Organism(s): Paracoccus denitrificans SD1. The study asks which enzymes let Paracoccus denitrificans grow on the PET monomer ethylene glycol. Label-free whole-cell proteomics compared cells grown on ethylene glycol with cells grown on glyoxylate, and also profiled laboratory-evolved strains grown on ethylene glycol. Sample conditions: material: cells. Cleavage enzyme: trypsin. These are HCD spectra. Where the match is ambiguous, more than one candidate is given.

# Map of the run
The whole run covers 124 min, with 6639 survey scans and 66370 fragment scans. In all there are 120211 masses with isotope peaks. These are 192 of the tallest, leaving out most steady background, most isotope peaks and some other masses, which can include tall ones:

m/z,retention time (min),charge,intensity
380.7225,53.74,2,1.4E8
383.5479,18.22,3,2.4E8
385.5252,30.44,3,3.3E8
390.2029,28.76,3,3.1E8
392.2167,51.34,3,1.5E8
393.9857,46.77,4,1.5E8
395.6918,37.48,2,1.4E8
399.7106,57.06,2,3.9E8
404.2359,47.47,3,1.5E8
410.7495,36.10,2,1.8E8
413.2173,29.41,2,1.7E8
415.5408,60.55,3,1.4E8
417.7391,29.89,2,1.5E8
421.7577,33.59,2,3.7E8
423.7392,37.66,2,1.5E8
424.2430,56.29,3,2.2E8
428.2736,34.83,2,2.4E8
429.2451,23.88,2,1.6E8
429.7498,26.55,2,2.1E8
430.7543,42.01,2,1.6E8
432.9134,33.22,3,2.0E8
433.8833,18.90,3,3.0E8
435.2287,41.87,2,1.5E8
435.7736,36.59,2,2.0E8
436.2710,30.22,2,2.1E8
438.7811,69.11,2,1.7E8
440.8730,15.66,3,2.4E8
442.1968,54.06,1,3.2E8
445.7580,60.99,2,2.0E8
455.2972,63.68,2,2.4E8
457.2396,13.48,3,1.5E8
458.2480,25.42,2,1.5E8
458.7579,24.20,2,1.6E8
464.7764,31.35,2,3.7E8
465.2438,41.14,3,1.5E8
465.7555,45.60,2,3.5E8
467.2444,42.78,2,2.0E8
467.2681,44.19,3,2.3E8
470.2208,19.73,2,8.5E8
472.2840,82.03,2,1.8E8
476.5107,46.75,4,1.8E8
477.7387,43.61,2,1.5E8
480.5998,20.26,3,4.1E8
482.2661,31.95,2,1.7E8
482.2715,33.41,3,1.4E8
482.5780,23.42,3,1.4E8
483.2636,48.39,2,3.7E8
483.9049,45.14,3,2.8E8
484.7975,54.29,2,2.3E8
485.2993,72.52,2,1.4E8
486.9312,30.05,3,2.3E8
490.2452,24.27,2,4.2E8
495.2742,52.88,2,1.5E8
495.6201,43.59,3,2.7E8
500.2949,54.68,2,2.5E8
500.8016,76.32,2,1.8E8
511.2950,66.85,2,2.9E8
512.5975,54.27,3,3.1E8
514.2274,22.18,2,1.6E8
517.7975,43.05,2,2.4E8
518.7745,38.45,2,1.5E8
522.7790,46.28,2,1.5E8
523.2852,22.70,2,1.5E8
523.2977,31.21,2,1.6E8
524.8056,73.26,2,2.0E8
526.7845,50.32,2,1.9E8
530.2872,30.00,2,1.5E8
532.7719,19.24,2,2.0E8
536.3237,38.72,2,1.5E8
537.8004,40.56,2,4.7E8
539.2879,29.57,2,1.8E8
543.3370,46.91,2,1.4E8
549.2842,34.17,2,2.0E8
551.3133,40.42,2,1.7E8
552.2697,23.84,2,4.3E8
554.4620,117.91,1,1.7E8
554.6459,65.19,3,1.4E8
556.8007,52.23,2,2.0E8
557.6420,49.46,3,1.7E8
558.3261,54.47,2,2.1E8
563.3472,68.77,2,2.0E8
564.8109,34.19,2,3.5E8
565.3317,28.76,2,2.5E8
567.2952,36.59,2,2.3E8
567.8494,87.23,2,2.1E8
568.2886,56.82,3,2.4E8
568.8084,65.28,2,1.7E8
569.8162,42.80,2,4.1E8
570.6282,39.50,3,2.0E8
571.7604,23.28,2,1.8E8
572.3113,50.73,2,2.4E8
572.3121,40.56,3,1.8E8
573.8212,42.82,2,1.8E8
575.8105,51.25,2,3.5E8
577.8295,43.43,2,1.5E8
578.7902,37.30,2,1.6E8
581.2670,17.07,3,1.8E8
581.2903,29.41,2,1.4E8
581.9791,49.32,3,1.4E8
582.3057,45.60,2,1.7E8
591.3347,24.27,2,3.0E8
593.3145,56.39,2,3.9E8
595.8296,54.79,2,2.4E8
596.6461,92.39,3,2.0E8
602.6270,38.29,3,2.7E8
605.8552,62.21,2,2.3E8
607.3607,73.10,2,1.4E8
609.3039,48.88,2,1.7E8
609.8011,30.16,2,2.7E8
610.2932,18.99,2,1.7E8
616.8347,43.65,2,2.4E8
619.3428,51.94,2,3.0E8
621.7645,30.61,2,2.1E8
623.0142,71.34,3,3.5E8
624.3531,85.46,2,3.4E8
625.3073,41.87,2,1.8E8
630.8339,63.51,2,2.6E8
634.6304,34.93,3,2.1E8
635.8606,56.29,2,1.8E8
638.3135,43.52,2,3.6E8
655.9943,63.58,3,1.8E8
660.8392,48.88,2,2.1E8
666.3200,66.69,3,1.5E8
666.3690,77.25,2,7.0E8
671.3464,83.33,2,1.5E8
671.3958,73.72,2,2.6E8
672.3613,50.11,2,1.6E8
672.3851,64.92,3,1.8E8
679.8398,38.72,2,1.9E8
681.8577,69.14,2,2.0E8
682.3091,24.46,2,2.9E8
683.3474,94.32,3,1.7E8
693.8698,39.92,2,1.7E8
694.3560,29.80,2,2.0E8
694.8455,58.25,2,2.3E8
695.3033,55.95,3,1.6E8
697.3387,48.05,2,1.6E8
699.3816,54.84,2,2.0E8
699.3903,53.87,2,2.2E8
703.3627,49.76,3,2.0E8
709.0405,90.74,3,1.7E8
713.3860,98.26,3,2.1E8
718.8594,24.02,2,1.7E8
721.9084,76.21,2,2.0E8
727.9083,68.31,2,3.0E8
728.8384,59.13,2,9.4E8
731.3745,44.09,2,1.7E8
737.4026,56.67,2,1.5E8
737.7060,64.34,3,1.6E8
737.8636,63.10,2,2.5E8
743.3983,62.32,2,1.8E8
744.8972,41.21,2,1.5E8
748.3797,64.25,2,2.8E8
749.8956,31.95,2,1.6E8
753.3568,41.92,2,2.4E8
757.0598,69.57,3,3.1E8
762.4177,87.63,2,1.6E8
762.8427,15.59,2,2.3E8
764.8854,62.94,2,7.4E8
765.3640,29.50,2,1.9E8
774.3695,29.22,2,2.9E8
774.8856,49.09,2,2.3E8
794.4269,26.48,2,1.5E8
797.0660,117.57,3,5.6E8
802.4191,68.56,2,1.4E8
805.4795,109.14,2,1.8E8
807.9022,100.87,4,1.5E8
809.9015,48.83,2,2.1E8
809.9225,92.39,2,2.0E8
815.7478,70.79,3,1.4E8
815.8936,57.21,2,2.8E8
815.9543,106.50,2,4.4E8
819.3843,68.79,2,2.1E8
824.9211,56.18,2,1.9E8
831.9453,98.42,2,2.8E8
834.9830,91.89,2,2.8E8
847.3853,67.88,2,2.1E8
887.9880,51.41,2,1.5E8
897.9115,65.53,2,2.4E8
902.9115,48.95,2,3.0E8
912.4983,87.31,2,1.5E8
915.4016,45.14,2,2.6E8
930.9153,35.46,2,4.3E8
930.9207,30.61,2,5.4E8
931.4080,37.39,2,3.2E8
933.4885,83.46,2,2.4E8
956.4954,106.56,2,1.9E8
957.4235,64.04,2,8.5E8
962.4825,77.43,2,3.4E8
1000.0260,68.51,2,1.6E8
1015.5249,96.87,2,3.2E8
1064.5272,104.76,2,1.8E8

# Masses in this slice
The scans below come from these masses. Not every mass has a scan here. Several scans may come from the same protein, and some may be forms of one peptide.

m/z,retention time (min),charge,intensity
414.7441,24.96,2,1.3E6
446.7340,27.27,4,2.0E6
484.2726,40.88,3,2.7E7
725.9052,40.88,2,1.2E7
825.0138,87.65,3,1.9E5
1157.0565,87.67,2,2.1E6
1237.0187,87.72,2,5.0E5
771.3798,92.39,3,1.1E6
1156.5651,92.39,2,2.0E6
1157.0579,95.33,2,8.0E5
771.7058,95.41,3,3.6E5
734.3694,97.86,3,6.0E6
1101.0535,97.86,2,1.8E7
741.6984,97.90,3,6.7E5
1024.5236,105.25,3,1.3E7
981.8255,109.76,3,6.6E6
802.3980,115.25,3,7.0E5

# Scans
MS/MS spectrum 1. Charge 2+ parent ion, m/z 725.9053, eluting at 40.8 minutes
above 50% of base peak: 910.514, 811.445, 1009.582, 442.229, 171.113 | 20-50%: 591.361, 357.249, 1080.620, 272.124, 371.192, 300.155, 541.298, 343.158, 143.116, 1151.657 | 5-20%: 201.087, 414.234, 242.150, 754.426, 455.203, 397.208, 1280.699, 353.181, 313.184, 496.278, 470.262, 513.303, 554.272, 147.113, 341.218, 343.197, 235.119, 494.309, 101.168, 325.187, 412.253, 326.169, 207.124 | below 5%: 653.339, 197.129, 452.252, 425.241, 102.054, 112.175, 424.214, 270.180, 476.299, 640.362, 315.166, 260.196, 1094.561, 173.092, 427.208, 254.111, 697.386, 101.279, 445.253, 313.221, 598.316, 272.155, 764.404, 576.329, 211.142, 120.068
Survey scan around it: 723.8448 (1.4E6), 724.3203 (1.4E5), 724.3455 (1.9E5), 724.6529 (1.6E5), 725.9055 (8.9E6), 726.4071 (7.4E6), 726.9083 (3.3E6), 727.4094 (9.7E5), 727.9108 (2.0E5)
ID: VAEAAVVGYPHPLK, 99%
Annotated peaks:
  102.054 immonium E
  143.116 a2
  147.113 y1
  171.113 b2
  173.092 AE-CO internal
  201.087 AE internal
  207.124 PH-CO internal
  211.142 PL internal
  235.119 PH internal
  242.150 AAV internal
  254.111 AEA-H2O internal
  260.196 y2
  270.180 AVV internal
  272.124 AEA internal
  300.155 b3
  341.218 AAVV internal
  343.158 AEAA internal
  343.197 a4
  353.181 b4-H2O
  357.249 y3
  371.192 b4
  414.234 a5
  424.214 b5-H2O
  442.229 b5
  445.253 PHPL internal
  455.203 GYPH internal
  476.299 y4-H2O
  494.309 y4
  513.303 a6
  541.298 b6
  576.329 y11^2
  591.361 y5
  640.362 b7
  697.386 b8
  754.426 y6
  811.445 y7
  910.514 y8
  1009.582 y9
  1080.620 y10
  1094.561 b11
  1151.657 y11
  1280.699 y12

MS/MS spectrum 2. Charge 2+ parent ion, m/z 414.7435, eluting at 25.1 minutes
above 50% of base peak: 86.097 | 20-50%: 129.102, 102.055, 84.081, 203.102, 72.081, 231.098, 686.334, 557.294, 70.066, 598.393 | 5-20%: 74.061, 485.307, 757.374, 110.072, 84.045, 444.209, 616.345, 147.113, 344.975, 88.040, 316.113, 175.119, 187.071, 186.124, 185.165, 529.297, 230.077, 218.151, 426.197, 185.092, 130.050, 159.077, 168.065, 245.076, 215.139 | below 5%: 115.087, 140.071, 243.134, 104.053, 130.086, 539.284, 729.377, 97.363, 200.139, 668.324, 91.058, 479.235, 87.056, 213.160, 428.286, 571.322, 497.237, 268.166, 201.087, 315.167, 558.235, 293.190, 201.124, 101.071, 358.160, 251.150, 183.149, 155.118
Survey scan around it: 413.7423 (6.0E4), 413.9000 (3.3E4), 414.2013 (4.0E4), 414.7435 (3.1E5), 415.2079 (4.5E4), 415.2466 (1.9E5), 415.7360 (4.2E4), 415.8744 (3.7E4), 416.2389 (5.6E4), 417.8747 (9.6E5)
ID: TEIGPIAK, 85%
Annotated peaks:
  70.066 immonium P
  74.061 a1
  84.045 immonium E-H2O
  84.081 immonium K-NH3
  86.097 immonium L/I
  102.055 immonium E
  129.102 y1-H2O
  130.086 y1-NH3
  147.113 y1
  200.139 y2-H2O
  201.124 y2-NH3
  203.102 a2
  218.151 y2
  231.098 b2
  268.166 IGP internal
  428.286 y4
  485.307 y5
  598.393 y6

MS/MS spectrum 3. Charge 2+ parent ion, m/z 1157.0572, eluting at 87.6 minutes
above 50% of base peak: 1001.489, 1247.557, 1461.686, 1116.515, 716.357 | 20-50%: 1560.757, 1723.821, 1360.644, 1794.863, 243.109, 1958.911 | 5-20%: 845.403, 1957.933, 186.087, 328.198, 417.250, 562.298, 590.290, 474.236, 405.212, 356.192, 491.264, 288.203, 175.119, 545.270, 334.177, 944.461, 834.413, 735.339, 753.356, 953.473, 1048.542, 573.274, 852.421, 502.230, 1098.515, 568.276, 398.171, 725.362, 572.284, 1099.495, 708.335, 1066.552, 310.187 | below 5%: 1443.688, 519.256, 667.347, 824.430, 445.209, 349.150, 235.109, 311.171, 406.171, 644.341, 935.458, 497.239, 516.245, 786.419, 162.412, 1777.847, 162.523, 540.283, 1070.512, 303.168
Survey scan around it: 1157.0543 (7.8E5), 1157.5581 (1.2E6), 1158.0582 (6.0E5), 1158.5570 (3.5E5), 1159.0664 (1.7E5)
ID: GQGIYAYVTLMN[Deamidated]GVEPSDELR, 99%
Annotated peaks:
  175.119 y1
  186.087 b2
  235.109 YA internal
  243.109 b3
  288.203 y2
  328.198 a4
  334.177 GIY internal
  356.192 b4
  398.171 YAY internal
  405.212 GIYA internal
  417.250 y3
  491.264 a5
  497.239 YAYV internal
  502.230 b5-NH3
  519.256 b5
  562.298 a6
  572.284 b6-H2O
  590.290 b6
  716.357 y6
  725.362 a7
  735.339 b7-H2O
  753.356 b7
  824.430 a8
  834.413 b8-H2O
  845.403 y7
  852.421 b8
  935.458 b9-H2O
  944.461 y8
  953.473 b9
  1001.489 y9
  1048.542 b10-H2O
  1066.552 b10
  1098.515 y10-H2O
  1099.495 y10-NH3
  1116.515 y10
  1247.557 y11
  1360.644 y12
  1443.688 y13-H2O
  1461.686 y13
  1560.757 y14
  1723.821 y15
  1794.863 y16
  1957.933 y17

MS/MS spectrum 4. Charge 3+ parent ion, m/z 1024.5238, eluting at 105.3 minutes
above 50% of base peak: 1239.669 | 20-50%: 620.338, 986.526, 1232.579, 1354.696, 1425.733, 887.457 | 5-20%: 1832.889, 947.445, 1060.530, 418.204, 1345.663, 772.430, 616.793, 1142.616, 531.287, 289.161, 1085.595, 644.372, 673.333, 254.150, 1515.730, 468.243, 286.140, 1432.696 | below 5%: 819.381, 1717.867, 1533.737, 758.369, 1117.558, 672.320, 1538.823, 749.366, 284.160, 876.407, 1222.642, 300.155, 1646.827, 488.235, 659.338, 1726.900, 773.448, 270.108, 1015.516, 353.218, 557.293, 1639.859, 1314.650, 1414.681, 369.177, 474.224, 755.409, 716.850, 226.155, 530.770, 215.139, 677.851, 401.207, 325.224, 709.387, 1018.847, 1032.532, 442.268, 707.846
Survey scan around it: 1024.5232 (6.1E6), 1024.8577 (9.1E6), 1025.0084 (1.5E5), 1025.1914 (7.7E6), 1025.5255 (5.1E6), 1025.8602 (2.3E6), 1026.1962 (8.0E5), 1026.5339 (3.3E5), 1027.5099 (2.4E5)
ID: KIAEDDFGALGDISTLADPGVVDQLIENR, 99%
Annotated peaks:
  215.139 TL internal
  254.150 PGV internal
  270.108 DPG internal
  286.140 LGD internal
  289.161 y2
  300.155 LAD internal
  353.218 PGVV internal
  369.177 DPGV internal
  418.204 y3
  442.268 b4
  468.243 PGVVD internal
  474.224 b9^2
  530.770 b10^2
  531.287 y4
  557.293 b5
  616.793 b12^2
  620.338 y11^2
  644.372 y5
  672.320 b6
  673.333 b13^2
  677.851 y12^2
  707.846 b14-H2O^2
  716.850 b14^2
  755.409 y6-NH3
  758.369 b15-H2O^2
  772.430 y6
  819.381 b7
  876.407 b8
  887.457 y7
  947.445 b9
  986.526 y8
  1018.847 precursor-NH3^3
  1032.532 a10
  1060.530 b10
  1085.595 y9
  1117.558 b11
  1142.616 y10
  1222.642 y11-NH3
  1232.579 b12
  1239.669 y11
  1345.663 b13
  1354.696 y12
  1414.681 b14-H2O
  1425.733 y13
  1432.696 b14
  1515.730 b15-H2O
  1533.737 b15
  1538.823 y14
  1639.859 y15
  1646.827 b16
  1717.867 b17
  1726.900 y16
  1832.889 b18

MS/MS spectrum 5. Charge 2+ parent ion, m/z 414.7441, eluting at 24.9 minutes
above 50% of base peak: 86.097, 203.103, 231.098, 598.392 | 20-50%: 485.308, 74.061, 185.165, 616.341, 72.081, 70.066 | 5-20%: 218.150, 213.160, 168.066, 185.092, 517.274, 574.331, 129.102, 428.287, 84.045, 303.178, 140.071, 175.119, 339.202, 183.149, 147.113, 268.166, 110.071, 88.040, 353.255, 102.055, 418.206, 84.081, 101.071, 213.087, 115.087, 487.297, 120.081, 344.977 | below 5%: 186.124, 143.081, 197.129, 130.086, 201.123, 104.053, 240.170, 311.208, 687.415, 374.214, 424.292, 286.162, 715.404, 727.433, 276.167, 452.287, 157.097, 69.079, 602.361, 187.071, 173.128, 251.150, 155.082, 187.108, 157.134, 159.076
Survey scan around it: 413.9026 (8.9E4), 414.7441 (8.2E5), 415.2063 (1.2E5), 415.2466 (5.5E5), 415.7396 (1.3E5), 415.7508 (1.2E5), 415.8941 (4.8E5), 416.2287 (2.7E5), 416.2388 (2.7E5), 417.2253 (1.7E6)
The same precursor as scan 2 and at about the same time. The peaks in common include scan 2's b2, y1, y2, y4, y5 and y6.
ID: TEIGPIAK, 99%
Annotated peaks:
  70.066 immonium P
  74.061 a1
  84.045 immonium E-H2O
  84.081 immonium K-NH3
  86.097 immonium L/I
  102.055 immonium E
  129.102 y1-H2O
  130.086 y1-NH3
  147.113 y1
  155.082 GP internal
  201.123 y2-NH3
  203.103 a2
  213.087 b2-H2O
  218.150 y2
  231.098 b2
  268.166 IGP internal
  339.202 GPIA internal
  428.287 y4
  485.308 y5
  598.392 y6
  727.433 y7

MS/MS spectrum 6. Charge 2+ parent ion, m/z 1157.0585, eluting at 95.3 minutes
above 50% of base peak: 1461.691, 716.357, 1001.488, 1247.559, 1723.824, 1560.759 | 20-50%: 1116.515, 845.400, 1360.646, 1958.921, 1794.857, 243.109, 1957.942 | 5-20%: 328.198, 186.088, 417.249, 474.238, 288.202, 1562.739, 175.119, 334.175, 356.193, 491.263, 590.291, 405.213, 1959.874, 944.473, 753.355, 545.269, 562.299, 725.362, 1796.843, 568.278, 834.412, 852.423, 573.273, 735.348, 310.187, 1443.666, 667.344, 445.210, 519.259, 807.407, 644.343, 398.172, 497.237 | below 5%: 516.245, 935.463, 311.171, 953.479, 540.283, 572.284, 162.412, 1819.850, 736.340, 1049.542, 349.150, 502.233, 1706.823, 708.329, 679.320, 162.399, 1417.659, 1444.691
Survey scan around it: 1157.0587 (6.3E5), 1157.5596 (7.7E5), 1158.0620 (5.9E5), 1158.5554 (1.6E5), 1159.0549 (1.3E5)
Same precursor as scan 3, but 8 min later. Recurring here: scan 3's y10, y11, y12, y13, y14, y15, y16 and y17.
ID: GQGIYAYVTLMN[Deamidated]GVEPSDELR, 99%
Annotated peaks:
  175.119 y1
  186.088 b2
  243.109 b3
  288.202 y2
  328.198 a4
  334.175 GIY internal
  356.193 b4
  398.172 YAY internal
  405.213 GIYA internal
  417.249 y3
  491.263 a5
  497.237 YAYV internal
  502.233 b5-NH3
  519.259 b5
  562.299 a6
  572.284 b6-H2O
  573.273 b6-NH3
  590.291 b6
  716.357 y6
  725.362 a7
  735.348 b7-H2O
  736.340 b7-NH3
  753.355 b7
  834.412 b8-H2O
  845.400 y7
  852.423 b8
  935.463 b9-H2O
  944.473 y8
  953.479 b9
  1001.488 y9
  1049.542 b10-NH3
  1116.515 y10
  1247.559 y11
  1360.646 y12
  1443.666 y13-H2O
  1461.691 y13
  1560.759 y14
  1723.824 y15
  1794.857 y16
  1957.942 y17

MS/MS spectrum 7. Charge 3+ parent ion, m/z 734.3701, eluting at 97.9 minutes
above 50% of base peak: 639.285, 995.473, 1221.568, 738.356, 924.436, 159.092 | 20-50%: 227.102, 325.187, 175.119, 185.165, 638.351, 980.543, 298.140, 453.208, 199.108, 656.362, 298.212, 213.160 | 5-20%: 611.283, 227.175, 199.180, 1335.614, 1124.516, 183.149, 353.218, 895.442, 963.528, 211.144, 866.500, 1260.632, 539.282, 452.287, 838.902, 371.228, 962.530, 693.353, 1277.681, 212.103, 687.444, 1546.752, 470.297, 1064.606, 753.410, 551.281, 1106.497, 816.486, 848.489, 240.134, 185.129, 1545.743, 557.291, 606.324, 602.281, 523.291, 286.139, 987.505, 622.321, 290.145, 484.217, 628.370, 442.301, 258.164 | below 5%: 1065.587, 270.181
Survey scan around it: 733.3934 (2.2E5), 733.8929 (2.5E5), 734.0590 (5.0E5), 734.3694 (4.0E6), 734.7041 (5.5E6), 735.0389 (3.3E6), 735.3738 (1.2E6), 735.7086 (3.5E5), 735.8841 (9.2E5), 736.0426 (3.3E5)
ID: VLGTVGEPINPEAWVWYDR, 99%
Annotated peaks:
  159.092 immonium W
  175.119 y1
  183.149 PI-CO internal
  185.165 a2
  199.108 EP-CO internal
  211.144 PI internal
  212.103 NP internal
  213.160 b2
  227.102 EP internal
  270.181 b3
  286.139 VGE internal
  290.145 y2
  298.140 PEA internal
  325.187 PIN internal
  353.218 b4-H2O
  371.228 b4
  442.301 a5
  452.287 b5-H2O
  453.208 y3
  470.297 b5
  484.217 PEAW internal
  551.281 PINPE internal
  602.281 y9-H2O^2
  611.283 y9^2
  622.321 PINPEA internal
  628.370 a7
  638.351 b7-H2O
  639.285 y4
  656.362 b7
  738.356 y5
  753.410 b8
  848.489 b9-H2O
  866.500 b9
  924.436 y6
  962.530 b10-H2O
  980.543 b10
  995.473 y7
  1106.497 y8-H2O
  1124.516 y8
  1221.568 y9
  1260.632 b13-NH3
  1277.681 b13
  1335.614 y10
  1545.743 y12
  1546.752 y12 13C

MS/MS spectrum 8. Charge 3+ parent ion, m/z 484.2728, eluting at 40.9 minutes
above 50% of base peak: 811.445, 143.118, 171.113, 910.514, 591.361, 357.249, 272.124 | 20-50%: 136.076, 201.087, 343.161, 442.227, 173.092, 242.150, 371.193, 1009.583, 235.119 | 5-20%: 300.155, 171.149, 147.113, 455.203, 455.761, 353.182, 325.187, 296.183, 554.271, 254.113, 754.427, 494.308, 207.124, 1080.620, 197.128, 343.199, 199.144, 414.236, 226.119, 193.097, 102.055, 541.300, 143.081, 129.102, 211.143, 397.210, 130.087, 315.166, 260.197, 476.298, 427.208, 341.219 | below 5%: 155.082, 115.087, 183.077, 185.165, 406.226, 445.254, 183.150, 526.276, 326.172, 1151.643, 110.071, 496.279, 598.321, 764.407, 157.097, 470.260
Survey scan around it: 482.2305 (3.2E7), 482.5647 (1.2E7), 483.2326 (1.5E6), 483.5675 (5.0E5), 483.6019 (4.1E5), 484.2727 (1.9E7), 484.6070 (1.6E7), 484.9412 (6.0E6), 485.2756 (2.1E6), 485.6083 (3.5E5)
Same neutral mass as scan 1, in a different charge state and at about the same time. The peaks in common include scan 1's y3, y4, y5, y6, y7, y8, y9 and y10.
ID: VAEAAVVGYPHPLK, 99%
Annotated peaks:
  102.055 immonium E
  110.071 immonium H
  115.087 AA-CO internal
  129.102 y1-H2O
  130.087 y1-NH3
  136.076 immonium Y
  143.081 AA internal
  143.118 a2
  147.113 y1
  157.097 VG internal
  171.113 b2
  171.149 VV-CO internal
  173.092 AE-CO internal
  183.077 AE-H2O internal
  183.150 PL-CO internal
  199.144 VV internal
  201.087 AE internal
  207.124 PH-CO internal
  211.143 PL internal
  235.119 PH internal
  242.150 AAV internal
  254.113 AEA-H2O internal
  260.197 y2
  272.124 AEA internal
  296.183 y5^2
  300.155 b3
  341.219 AAVV internal
  343.161 AEAA internal
  343.199 a4
  353.182 b4-H2O
  357.249 y3
  371.193 b4
  406.226 y7^2
  414.236 a5
  442.227 b5
  445.254 PHPL internal
  455.203 GYPH internal
  455.761 y8^2
  476.298 y4-H2O
  494.308 y4
  541.300 b6
  591.361 y5
  754.427 y6
  811.445 y7
  910.514 y8
  1009.583 y9
  1080.620 y10

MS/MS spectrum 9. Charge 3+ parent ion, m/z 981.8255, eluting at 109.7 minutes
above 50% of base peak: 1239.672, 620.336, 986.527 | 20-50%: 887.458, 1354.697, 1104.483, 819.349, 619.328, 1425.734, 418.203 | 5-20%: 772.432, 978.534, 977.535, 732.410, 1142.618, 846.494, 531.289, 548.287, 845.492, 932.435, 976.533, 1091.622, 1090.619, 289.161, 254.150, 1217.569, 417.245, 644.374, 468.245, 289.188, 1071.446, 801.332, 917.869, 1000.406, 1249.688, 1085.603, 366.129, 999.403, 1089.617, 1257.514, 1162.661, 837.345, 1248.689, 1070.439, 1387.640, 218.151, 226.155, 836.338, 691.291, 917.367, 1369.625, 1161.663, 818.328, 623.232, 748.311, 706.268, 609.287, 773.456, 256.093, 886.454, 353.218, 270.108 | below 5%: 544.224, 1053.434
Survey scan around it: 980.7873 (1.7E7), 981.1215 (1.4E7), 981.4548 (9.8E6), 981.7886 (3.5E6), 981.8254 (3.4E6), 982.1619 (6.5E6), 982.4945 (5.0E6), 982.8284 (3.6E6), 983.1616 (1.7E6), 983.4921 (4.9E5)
Compared with scan 4, this peptide measures about 128.09 Da lighter. The peaks in common include that scan's y7, y8, y9, y10, y11, y11^2, y12 and y13. Shifted by that mass: that scan's b6 to 544.224 (b5 here), b7 to 691.291 (b6 here), b8 to 748.311 (b7 here), b9 to 819.349 (b8 here), b10 to 932.435 (b9 here).
ID: IAEDDFGALGDISTLADPGVVDQLIENR, 99%
Annotated peaks:
  254.150 PGV internal
  270.108 DPG internal
  289.161 y2
  353.218 PGVV internal
  418.203 y3
  468.245 PGVVD internal
  531.289 y4
  544.224 b5
  620.336 y11^2
  644.374 y5
  691.291 b6
  748.311 b7
  772.432 y6
  819.349 b8
  887.458 y7
  932.435 b9
  986.527 y8
  1085.603 y9
  1104.483 b11
  1142.618 y10
  1217.569 b12
  1239.672 y11
  1354.697 y12
  1387.640 b14-H2O
  1425.734 y13
Looks chimeric with: EAGFDGTSAYAGESYDASALMLLAMQAAK [z=3] - y2 218.151, y3 289.188, y4 417.245, y5 548.287, y7 732.410, b9 836.338, y8 845.492, y9 976.533, b10 999.403, b11 1070.439, y10 1089.617

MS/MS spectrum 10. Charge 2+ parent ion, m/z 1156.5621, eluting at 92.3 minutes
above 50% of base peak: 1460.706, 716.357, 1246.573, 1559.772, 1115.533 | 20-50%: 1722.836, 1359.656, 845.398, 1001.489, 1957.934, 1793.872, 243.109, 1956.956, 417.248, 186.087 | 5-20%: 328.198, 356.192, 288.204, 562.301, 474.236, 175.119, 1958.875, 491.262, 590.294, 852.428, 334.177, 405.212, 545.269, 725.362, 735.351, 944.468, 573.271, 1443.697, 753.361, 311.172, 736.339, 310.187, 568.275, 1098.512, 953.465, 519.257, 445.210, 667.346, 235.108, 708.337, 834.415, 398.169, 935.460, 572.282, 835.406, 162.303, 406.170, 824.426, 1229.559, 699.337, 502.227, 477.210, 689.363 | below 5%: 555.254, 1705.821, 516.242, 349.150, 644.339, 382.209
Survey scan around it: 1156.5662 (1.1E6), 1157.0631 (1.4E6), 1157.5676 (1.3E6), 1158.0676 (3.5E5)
Relative to scan 3, the neutral mass is about 0.99 Da lighter. Recurring here: scan 3's b9, y1, y2, y3, y6, y7, y8 and y9. Moved by the same mass: that scan's y10 to 1115.533, y11 to 1246.573, y12 to 1359.656, y13 to 1460.706, y14 to 1559.772.
ID: GQGIYAYVTLMNGVEPSDELR, 99%
Annotated peaks:
  175.119 y1
  186.087 b2
  235.108 YA internal
  243.109 b3
  288.204 y2
  328.198 a4
  334.177 GIY internal
  356.192 b4
  398.169 YAY internal
  405.212 GIYA internal
  417.248 y3
  491.262 a5
  502.227 b5-NH3
  519.257 b5
  562.301 a6
  572.282 b6-H2O
  573.271 b6-NH3
  590.294 b6
  699.337 y6-NH3
  716.357 y6
  725.362 a7
  735.351 b7-H2O
  753.361 b7
  824.426 a8
  834.415 b8-H2O
  835.406 b8-NH3
  845.398 y7
  852.428 b8
  935.460 b9-H2O
  944.468 y8
  953.465 b9
  1001.489 y9
  1098.512 y10-NH3
  1115.533 y10
  1246.573 y11
  1359.656 y12
  1460.706 y13
  1559.772 y14
  1705.821 y15-NH3
  1722.836 y15
  1793.872 y16

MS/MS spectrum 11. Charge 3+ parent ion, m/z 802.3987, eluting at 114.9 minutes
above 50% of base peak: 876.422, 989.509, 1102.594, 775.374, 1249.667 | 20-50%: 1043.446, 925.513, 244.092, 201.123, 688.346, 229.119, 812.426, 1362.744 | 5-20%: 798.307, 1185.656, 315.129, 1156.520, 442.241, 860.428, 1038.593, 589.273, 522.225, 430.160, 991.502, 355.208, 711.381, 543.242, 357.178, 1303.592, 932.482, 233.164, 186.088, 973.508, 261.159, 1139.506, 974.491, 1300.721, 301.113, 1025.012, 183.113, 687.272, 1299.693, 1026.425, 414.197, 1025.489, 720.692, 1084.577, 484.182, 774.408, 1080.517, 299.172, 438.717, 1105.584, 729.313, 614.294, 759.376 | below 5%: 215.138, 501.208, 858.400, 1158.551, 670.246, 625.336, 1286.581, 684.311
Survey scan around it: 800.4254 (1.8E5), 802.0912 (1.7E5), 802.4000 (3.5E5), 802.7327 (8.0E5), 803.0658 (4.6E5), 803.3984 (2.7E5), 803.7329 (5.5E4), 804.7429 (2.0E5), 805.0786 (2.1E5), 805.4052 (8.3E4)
ID: no peptide assigned

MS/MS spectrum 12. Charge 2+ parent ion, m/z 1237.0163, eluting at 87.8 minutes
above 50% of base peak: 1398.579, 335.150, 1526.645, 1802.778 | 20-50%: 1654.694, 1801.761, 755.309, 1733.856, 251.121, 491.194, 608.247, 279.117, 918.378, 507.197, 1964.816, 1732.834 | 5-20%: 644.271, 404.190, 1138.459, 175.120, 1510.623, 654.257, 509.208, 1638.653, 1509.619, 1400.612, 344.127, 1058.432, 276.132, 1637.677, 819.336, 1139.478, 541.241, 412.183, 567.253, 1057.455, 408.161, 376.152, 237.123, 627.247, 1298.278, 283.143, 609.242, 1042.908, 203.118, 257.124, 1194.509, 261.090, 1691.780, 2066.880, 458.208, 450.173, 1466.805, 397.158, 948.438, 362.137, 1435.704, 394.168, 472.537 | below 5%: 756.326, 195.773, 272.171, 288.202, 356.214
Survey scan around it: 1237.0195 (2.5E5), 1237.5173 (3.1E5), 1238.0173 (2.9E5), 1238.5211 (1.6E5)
ID: FMETYFQQYPGYYFTGDGCR, 90%
Annotated peaks:
  175.120 y1
  251.121 a2
  257.124 QQ internal
  261.090 ME internal
  276.132 FQ internal
  279.117 b2
  335.150 y3
  344.127 MET-H2O internal
  362.137 MET internal
  404.190 FQQ internal
  408.161 b3
  450.173 y4
  491.194 b4-H2O
  507.197 y5
  509.208 b4
  567.253 YFQQ internal
  608.247 y6
  654.257 b5-H2O
  755.309 y7
  819.336 b6
  918.378 y8
  1057.455 b8-H2O
  1058.432 b8-NH3
  1138.459 y10
  1398.579 y12
  1509.619 y13-NH3
  1510.623 y13-NH3 13C
  1526.645 y13
  1637.677 y14-NH3
  1654.694 y14
  1801.761 y15
  1802.778 y15 13C
  1964.816 y16

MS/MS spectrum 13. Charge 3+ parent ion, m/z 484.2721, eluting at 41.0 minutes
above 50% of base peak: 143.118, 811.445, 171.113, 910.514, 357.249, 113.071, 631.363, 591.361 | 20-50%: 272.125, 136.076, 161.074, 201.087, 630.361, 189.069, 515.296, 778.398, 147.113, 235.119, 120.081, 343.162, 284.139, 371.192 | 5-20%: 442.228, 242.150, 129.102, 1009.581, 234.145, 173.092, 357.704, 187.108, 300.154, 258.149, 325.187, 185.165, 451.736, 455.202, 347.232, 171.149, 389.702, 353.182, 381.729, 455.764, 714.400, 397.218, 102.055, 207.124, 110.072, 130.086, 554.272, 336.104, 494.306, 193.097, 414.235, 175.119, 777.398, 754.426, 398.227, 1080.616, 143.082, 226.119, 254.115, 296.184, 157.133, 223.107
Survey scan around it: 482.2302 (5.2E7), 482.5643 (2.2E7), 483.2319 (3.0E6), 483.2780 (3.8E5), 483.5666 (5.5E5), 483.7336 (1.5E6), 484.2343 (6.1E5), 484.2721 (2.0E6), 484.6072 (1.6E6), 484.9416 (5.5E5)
Same neutral mass as scan 1, in a different charge state and at about the same time. Recurring here: that scan's y3, y4, y5, y6, y7, y8, y9 and y10.
ID: VAEAAVVGYPHPLK, 99%
Annotated peaks:
  102.055 immonium E
  110.072 immonium H
  129.102 y1-H2O
  130.086 y1-NH3
  136.076 immonium Y
  143.082 AA internal
  143.118 a2
  147.113 y1
  171.113 b2
  173.092 AE-CO internal
  201.087 AE internal
  207.124 PH-CO internal
  235.119 PH internal
  242.150 AAV internal
  254.115 AEA-H2O internal
  272.125 AEA internal
  296.184 y5^2
  300.154 b3
  343.162 AEAA internal
  353.182 b4-H2O
  357.249 y3
  371.192 b4
  414.235 a5
  442.228 b5
  455.202 GYPH internal
  455.764 y8^2
  494.306 y4
  591.361 y5
  754.426 y6
  811.445 y7
  910.514 y8
  1009.581 y9
  1080.616 y10

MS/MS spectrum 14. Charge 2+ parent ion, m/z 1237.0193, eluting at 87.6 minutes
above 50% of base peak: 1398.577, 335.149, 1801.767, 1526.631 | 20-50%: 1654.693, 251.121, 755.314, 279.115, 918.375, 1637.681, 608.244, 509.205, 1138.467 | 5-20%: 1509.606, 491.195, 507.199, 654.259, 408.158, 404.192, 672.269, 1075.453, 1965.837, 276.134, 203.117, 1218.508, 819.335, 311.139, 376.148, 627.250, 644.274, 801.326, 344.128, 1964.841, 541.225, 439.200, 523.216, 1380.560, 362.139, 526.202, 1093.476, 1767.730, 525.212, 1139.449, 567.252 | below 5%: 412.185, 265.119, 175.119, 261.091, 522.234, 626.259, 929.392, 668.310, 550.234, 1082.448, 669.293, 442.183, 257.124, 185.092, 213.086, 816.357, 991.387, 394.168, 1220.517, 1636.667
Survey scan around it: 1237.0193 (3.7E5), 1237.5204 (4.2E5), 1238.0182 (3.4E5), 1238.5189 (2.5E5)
Same precursor as scan 12 and at about the same time. Recurring here: scan 12's y7, y8, y10, y12, y13, y14, y15 and y16.
ID: FMETYFQQYPGYYFTGDGCR, 90%
Annotated peaks:
  175.119 y1
  251.121 a2
  257.124 QQ internal
  261.091 ME internal
  265.119 TY internal
  276.134 FQ internal
  279.115 b2
  311.139 YF internal
  335.149 y3
  344.128 MET-H2O internal
  362.139 MET internal
  404.192 FQQ internal
  408.158 b3
  412.185 TYF internal
  439.200 YFQ internal
  491.195 b4-H2O
  507.199 y5
  509.205 b4
  541.225 ETYF internal
  567.252 YFQQ internal
  608.244 y6
  644.274 a5
  654.259 b5-H2O
  672.269 b5
  755.314 y7
  801.326 b6-H2O
  819.335 b6
  918.375 y8
  929.392 b7-H2O
  1075.453 b8
  1138.467 y10
  1220.517 b9-H2O
  1380.560 y12-H2O
  1398.577 y12
  1509.606 y13-NH3
  1526.631 y13
  1636.667 y14-H2O
  1637.681 y14-NH3
  1654.693 y14
  1801.767 y15
  1964.841 y16
  1965.837 y16 13C

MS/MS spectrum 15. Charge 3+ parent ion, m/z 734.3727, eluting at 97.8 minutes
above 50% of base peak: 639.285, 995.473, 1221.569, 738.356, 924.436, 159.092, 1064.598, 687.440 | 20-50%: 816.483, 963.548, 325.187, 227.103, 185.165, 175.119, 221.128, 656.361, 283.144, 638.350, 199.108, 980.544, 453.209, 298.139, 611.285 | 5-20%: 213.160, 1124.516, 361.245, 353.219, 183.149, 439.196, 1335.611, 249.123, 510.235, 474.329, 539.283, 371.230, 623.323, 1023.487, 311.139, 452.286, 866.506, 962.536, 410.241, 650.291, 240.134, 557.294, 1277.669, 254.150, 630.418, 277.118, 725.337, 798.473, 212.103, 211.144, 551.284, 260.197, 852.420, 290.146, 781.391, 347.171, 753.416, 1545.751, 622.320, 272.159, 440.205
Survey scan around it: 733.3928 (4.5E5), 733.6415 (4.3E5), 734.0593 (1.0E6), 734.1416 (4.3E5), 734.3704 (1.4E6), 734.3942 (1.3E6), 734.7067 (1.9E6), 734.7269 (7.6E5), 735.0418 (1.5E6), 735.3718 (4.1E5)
The same precursor as scan 7 and at about the same time. Shared peaks include that scan's y5, y6, y7, y8, y9, y9^2, y10 and y12.
ID: VLGTVGEPINPEAWVWYDR, 99%
Annotated peaks:
  159.092 immonium W
  175.119 y1
  183.149 PI-CO internal
  185.165 a2
  199.108 EP-CO internal
  211.144 PI internal
  212.103 NP internal
  213.160 b2
  227.103 EP internal
  254.150 LGT-H2O internal
  272.159 LGT internal
  290.146 y2
  298.139 PEA internal
  311.139 y4-H2O^2
  325.187 PIN internal
  353.219 b4-H2O
  371.230 b4
  452.286 b5-H2O
  453.209 y3
  551.284 PINPE internal
  611.285 y9^2
  622.320 PINPEA internal
  638.350 b7-H2O
  639.285 y4
  656.361 b7
  738.356 y5
  753.416 b8
  866.506 b9
  924.436 y6
  962.536 b10-H2O
  980.544 b10
  995.473 y7
  1124.516 y8
  1221.569 y9
  1277.669 b13
  1335.611 y10
  1545.751 y12
Looks chimeric with: YFQALSAANGITFEGGVLTIK [z=3] - y2 260.197, y3 361.245, b3 439.196, y4 474.329, b4 510.235, b5 623.323, y6 630.418, y7 687.440, b7 781.391, y8 816.483, b8 852.420, y9 963.548, b10 1023.487, y10 1064.598

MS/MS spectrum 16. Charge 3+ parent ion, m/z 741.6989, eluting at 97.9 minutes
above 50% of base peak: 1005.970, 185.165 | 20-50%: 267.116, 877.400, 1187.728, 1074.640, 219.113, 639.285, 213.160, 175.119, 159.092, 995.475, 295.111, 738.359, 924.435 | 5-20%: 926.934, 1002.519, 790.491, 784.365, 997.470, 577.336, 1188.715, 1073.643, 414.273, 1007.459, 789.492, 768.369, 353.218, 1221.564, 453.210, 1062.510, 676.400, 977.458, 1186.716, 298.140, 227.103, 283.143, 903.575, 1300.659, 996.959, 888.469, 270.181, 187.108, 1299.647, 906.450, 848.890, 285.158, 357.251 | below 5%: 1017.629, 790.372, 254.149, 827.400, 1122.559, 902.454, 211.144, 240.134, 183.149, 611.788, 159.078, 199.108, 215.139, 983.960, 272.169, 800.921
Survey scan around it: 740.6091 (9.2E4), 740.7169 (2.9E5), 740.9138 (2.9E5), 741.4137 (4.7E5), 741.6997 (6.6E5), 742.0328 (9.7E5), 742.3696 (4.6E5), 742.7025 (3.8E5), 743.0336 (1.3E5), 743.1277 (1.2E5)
Against scan 15, the neutral mass is about 21.98 Da heavier. Shared peaks include scan 15's b2, y1, y3, y4, y5, y6, y7 and y9. Shifted by that mass: that scan's b10 to 1002.519, b13 to 1299.647.
ID: VLGTVGEPINPEAWVWYDR with a sodium ion in place of a proton (+21.982 Da); the site is not settled, 90%
Annotated peaks:
  159.092 immonium W
  175.119 y1
  183.149 PI-CO internal
  185.165 a2
  199.108 PE-CO internal
  211.144 PI internal
  213.160 b2
  227.103 PE internal
  270.181 b3
  298.140 PEA internal
  353.218 b4-H2O
  453.210 y3
  639.285 y4
  738.359 y5
  848.890 y13^2
  877.400 y14^2
  924.435 y6
  926.934 y15^2
  977.458 y16^2
  995.475 y7
  996.959 y17-H2O^2
  1002.519 b10
  1005.970 y17^2
  1062.510 y18^2
  1221.564 y9
  1299.647 b13
  1300.659 b13 13C

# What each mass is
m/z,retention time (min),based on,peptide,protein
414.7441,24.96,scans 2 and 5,TEIGPIAK,acsA
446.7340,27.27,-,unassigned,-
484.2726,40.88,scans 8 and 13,VAEAAVVGYPHPLK,acsA
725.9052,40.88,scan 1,VAEAAVVGYPHPLK,acsA
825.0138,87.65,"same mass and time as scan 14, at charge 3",FMETYFQQYPGYYFTGDGCR,acsA
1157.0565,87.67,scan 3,GQGIYAYVTLMN[Deamidated]GVEPSDELR,acsA
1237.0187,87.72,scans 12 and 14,FMETYFQQYPGYYFTGDGCR,acsA
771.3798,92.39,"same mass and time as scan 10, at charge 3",GQGIYAYVTLMNGVEPSDELR,acsA
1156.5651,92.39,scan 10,GQGIYAYVTLMNGVEPSDELR,acsA
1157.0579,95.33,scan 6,GQGIYAYVTLMN[Deamidated]GVEPSDELR,acsA
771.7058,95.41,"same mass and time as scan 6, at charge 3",GQGIYAYVTLMN[Deamidated]GVEPSDELR,acsA
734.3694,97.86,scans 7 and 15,VLGTVGEPINPEAWVWYDR,acsA
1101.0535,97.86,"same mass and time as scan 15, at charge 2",VLGTVGEPINPEAWVWYDR,acsA
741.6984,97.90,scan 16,VLGTVGEPINPEAWVWYDR with a sodium ion in place of a proton (+21.982 Da) (unlocalised),acsA
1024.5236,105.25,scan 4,KIAEDDFGALGDISTLADPGVVDQLIENR,acsA
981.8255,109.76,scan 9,IAEDDFGALGDISTLADPGVVDQLIENR,acsA
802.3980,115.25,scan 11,unassigned,-

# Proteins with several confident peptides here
- Scans 1, 2, 3, 4, 5, 6, 7, 8, 9, 10, 12, 13, 14, 15 and 16: 7 peptides of Acetyl-coenzyme A synthetase (acsA, A1BAR9). These scans cover residues 382-400, 486-505, 544-578, 587-594 and 619-647 of its 651 residues.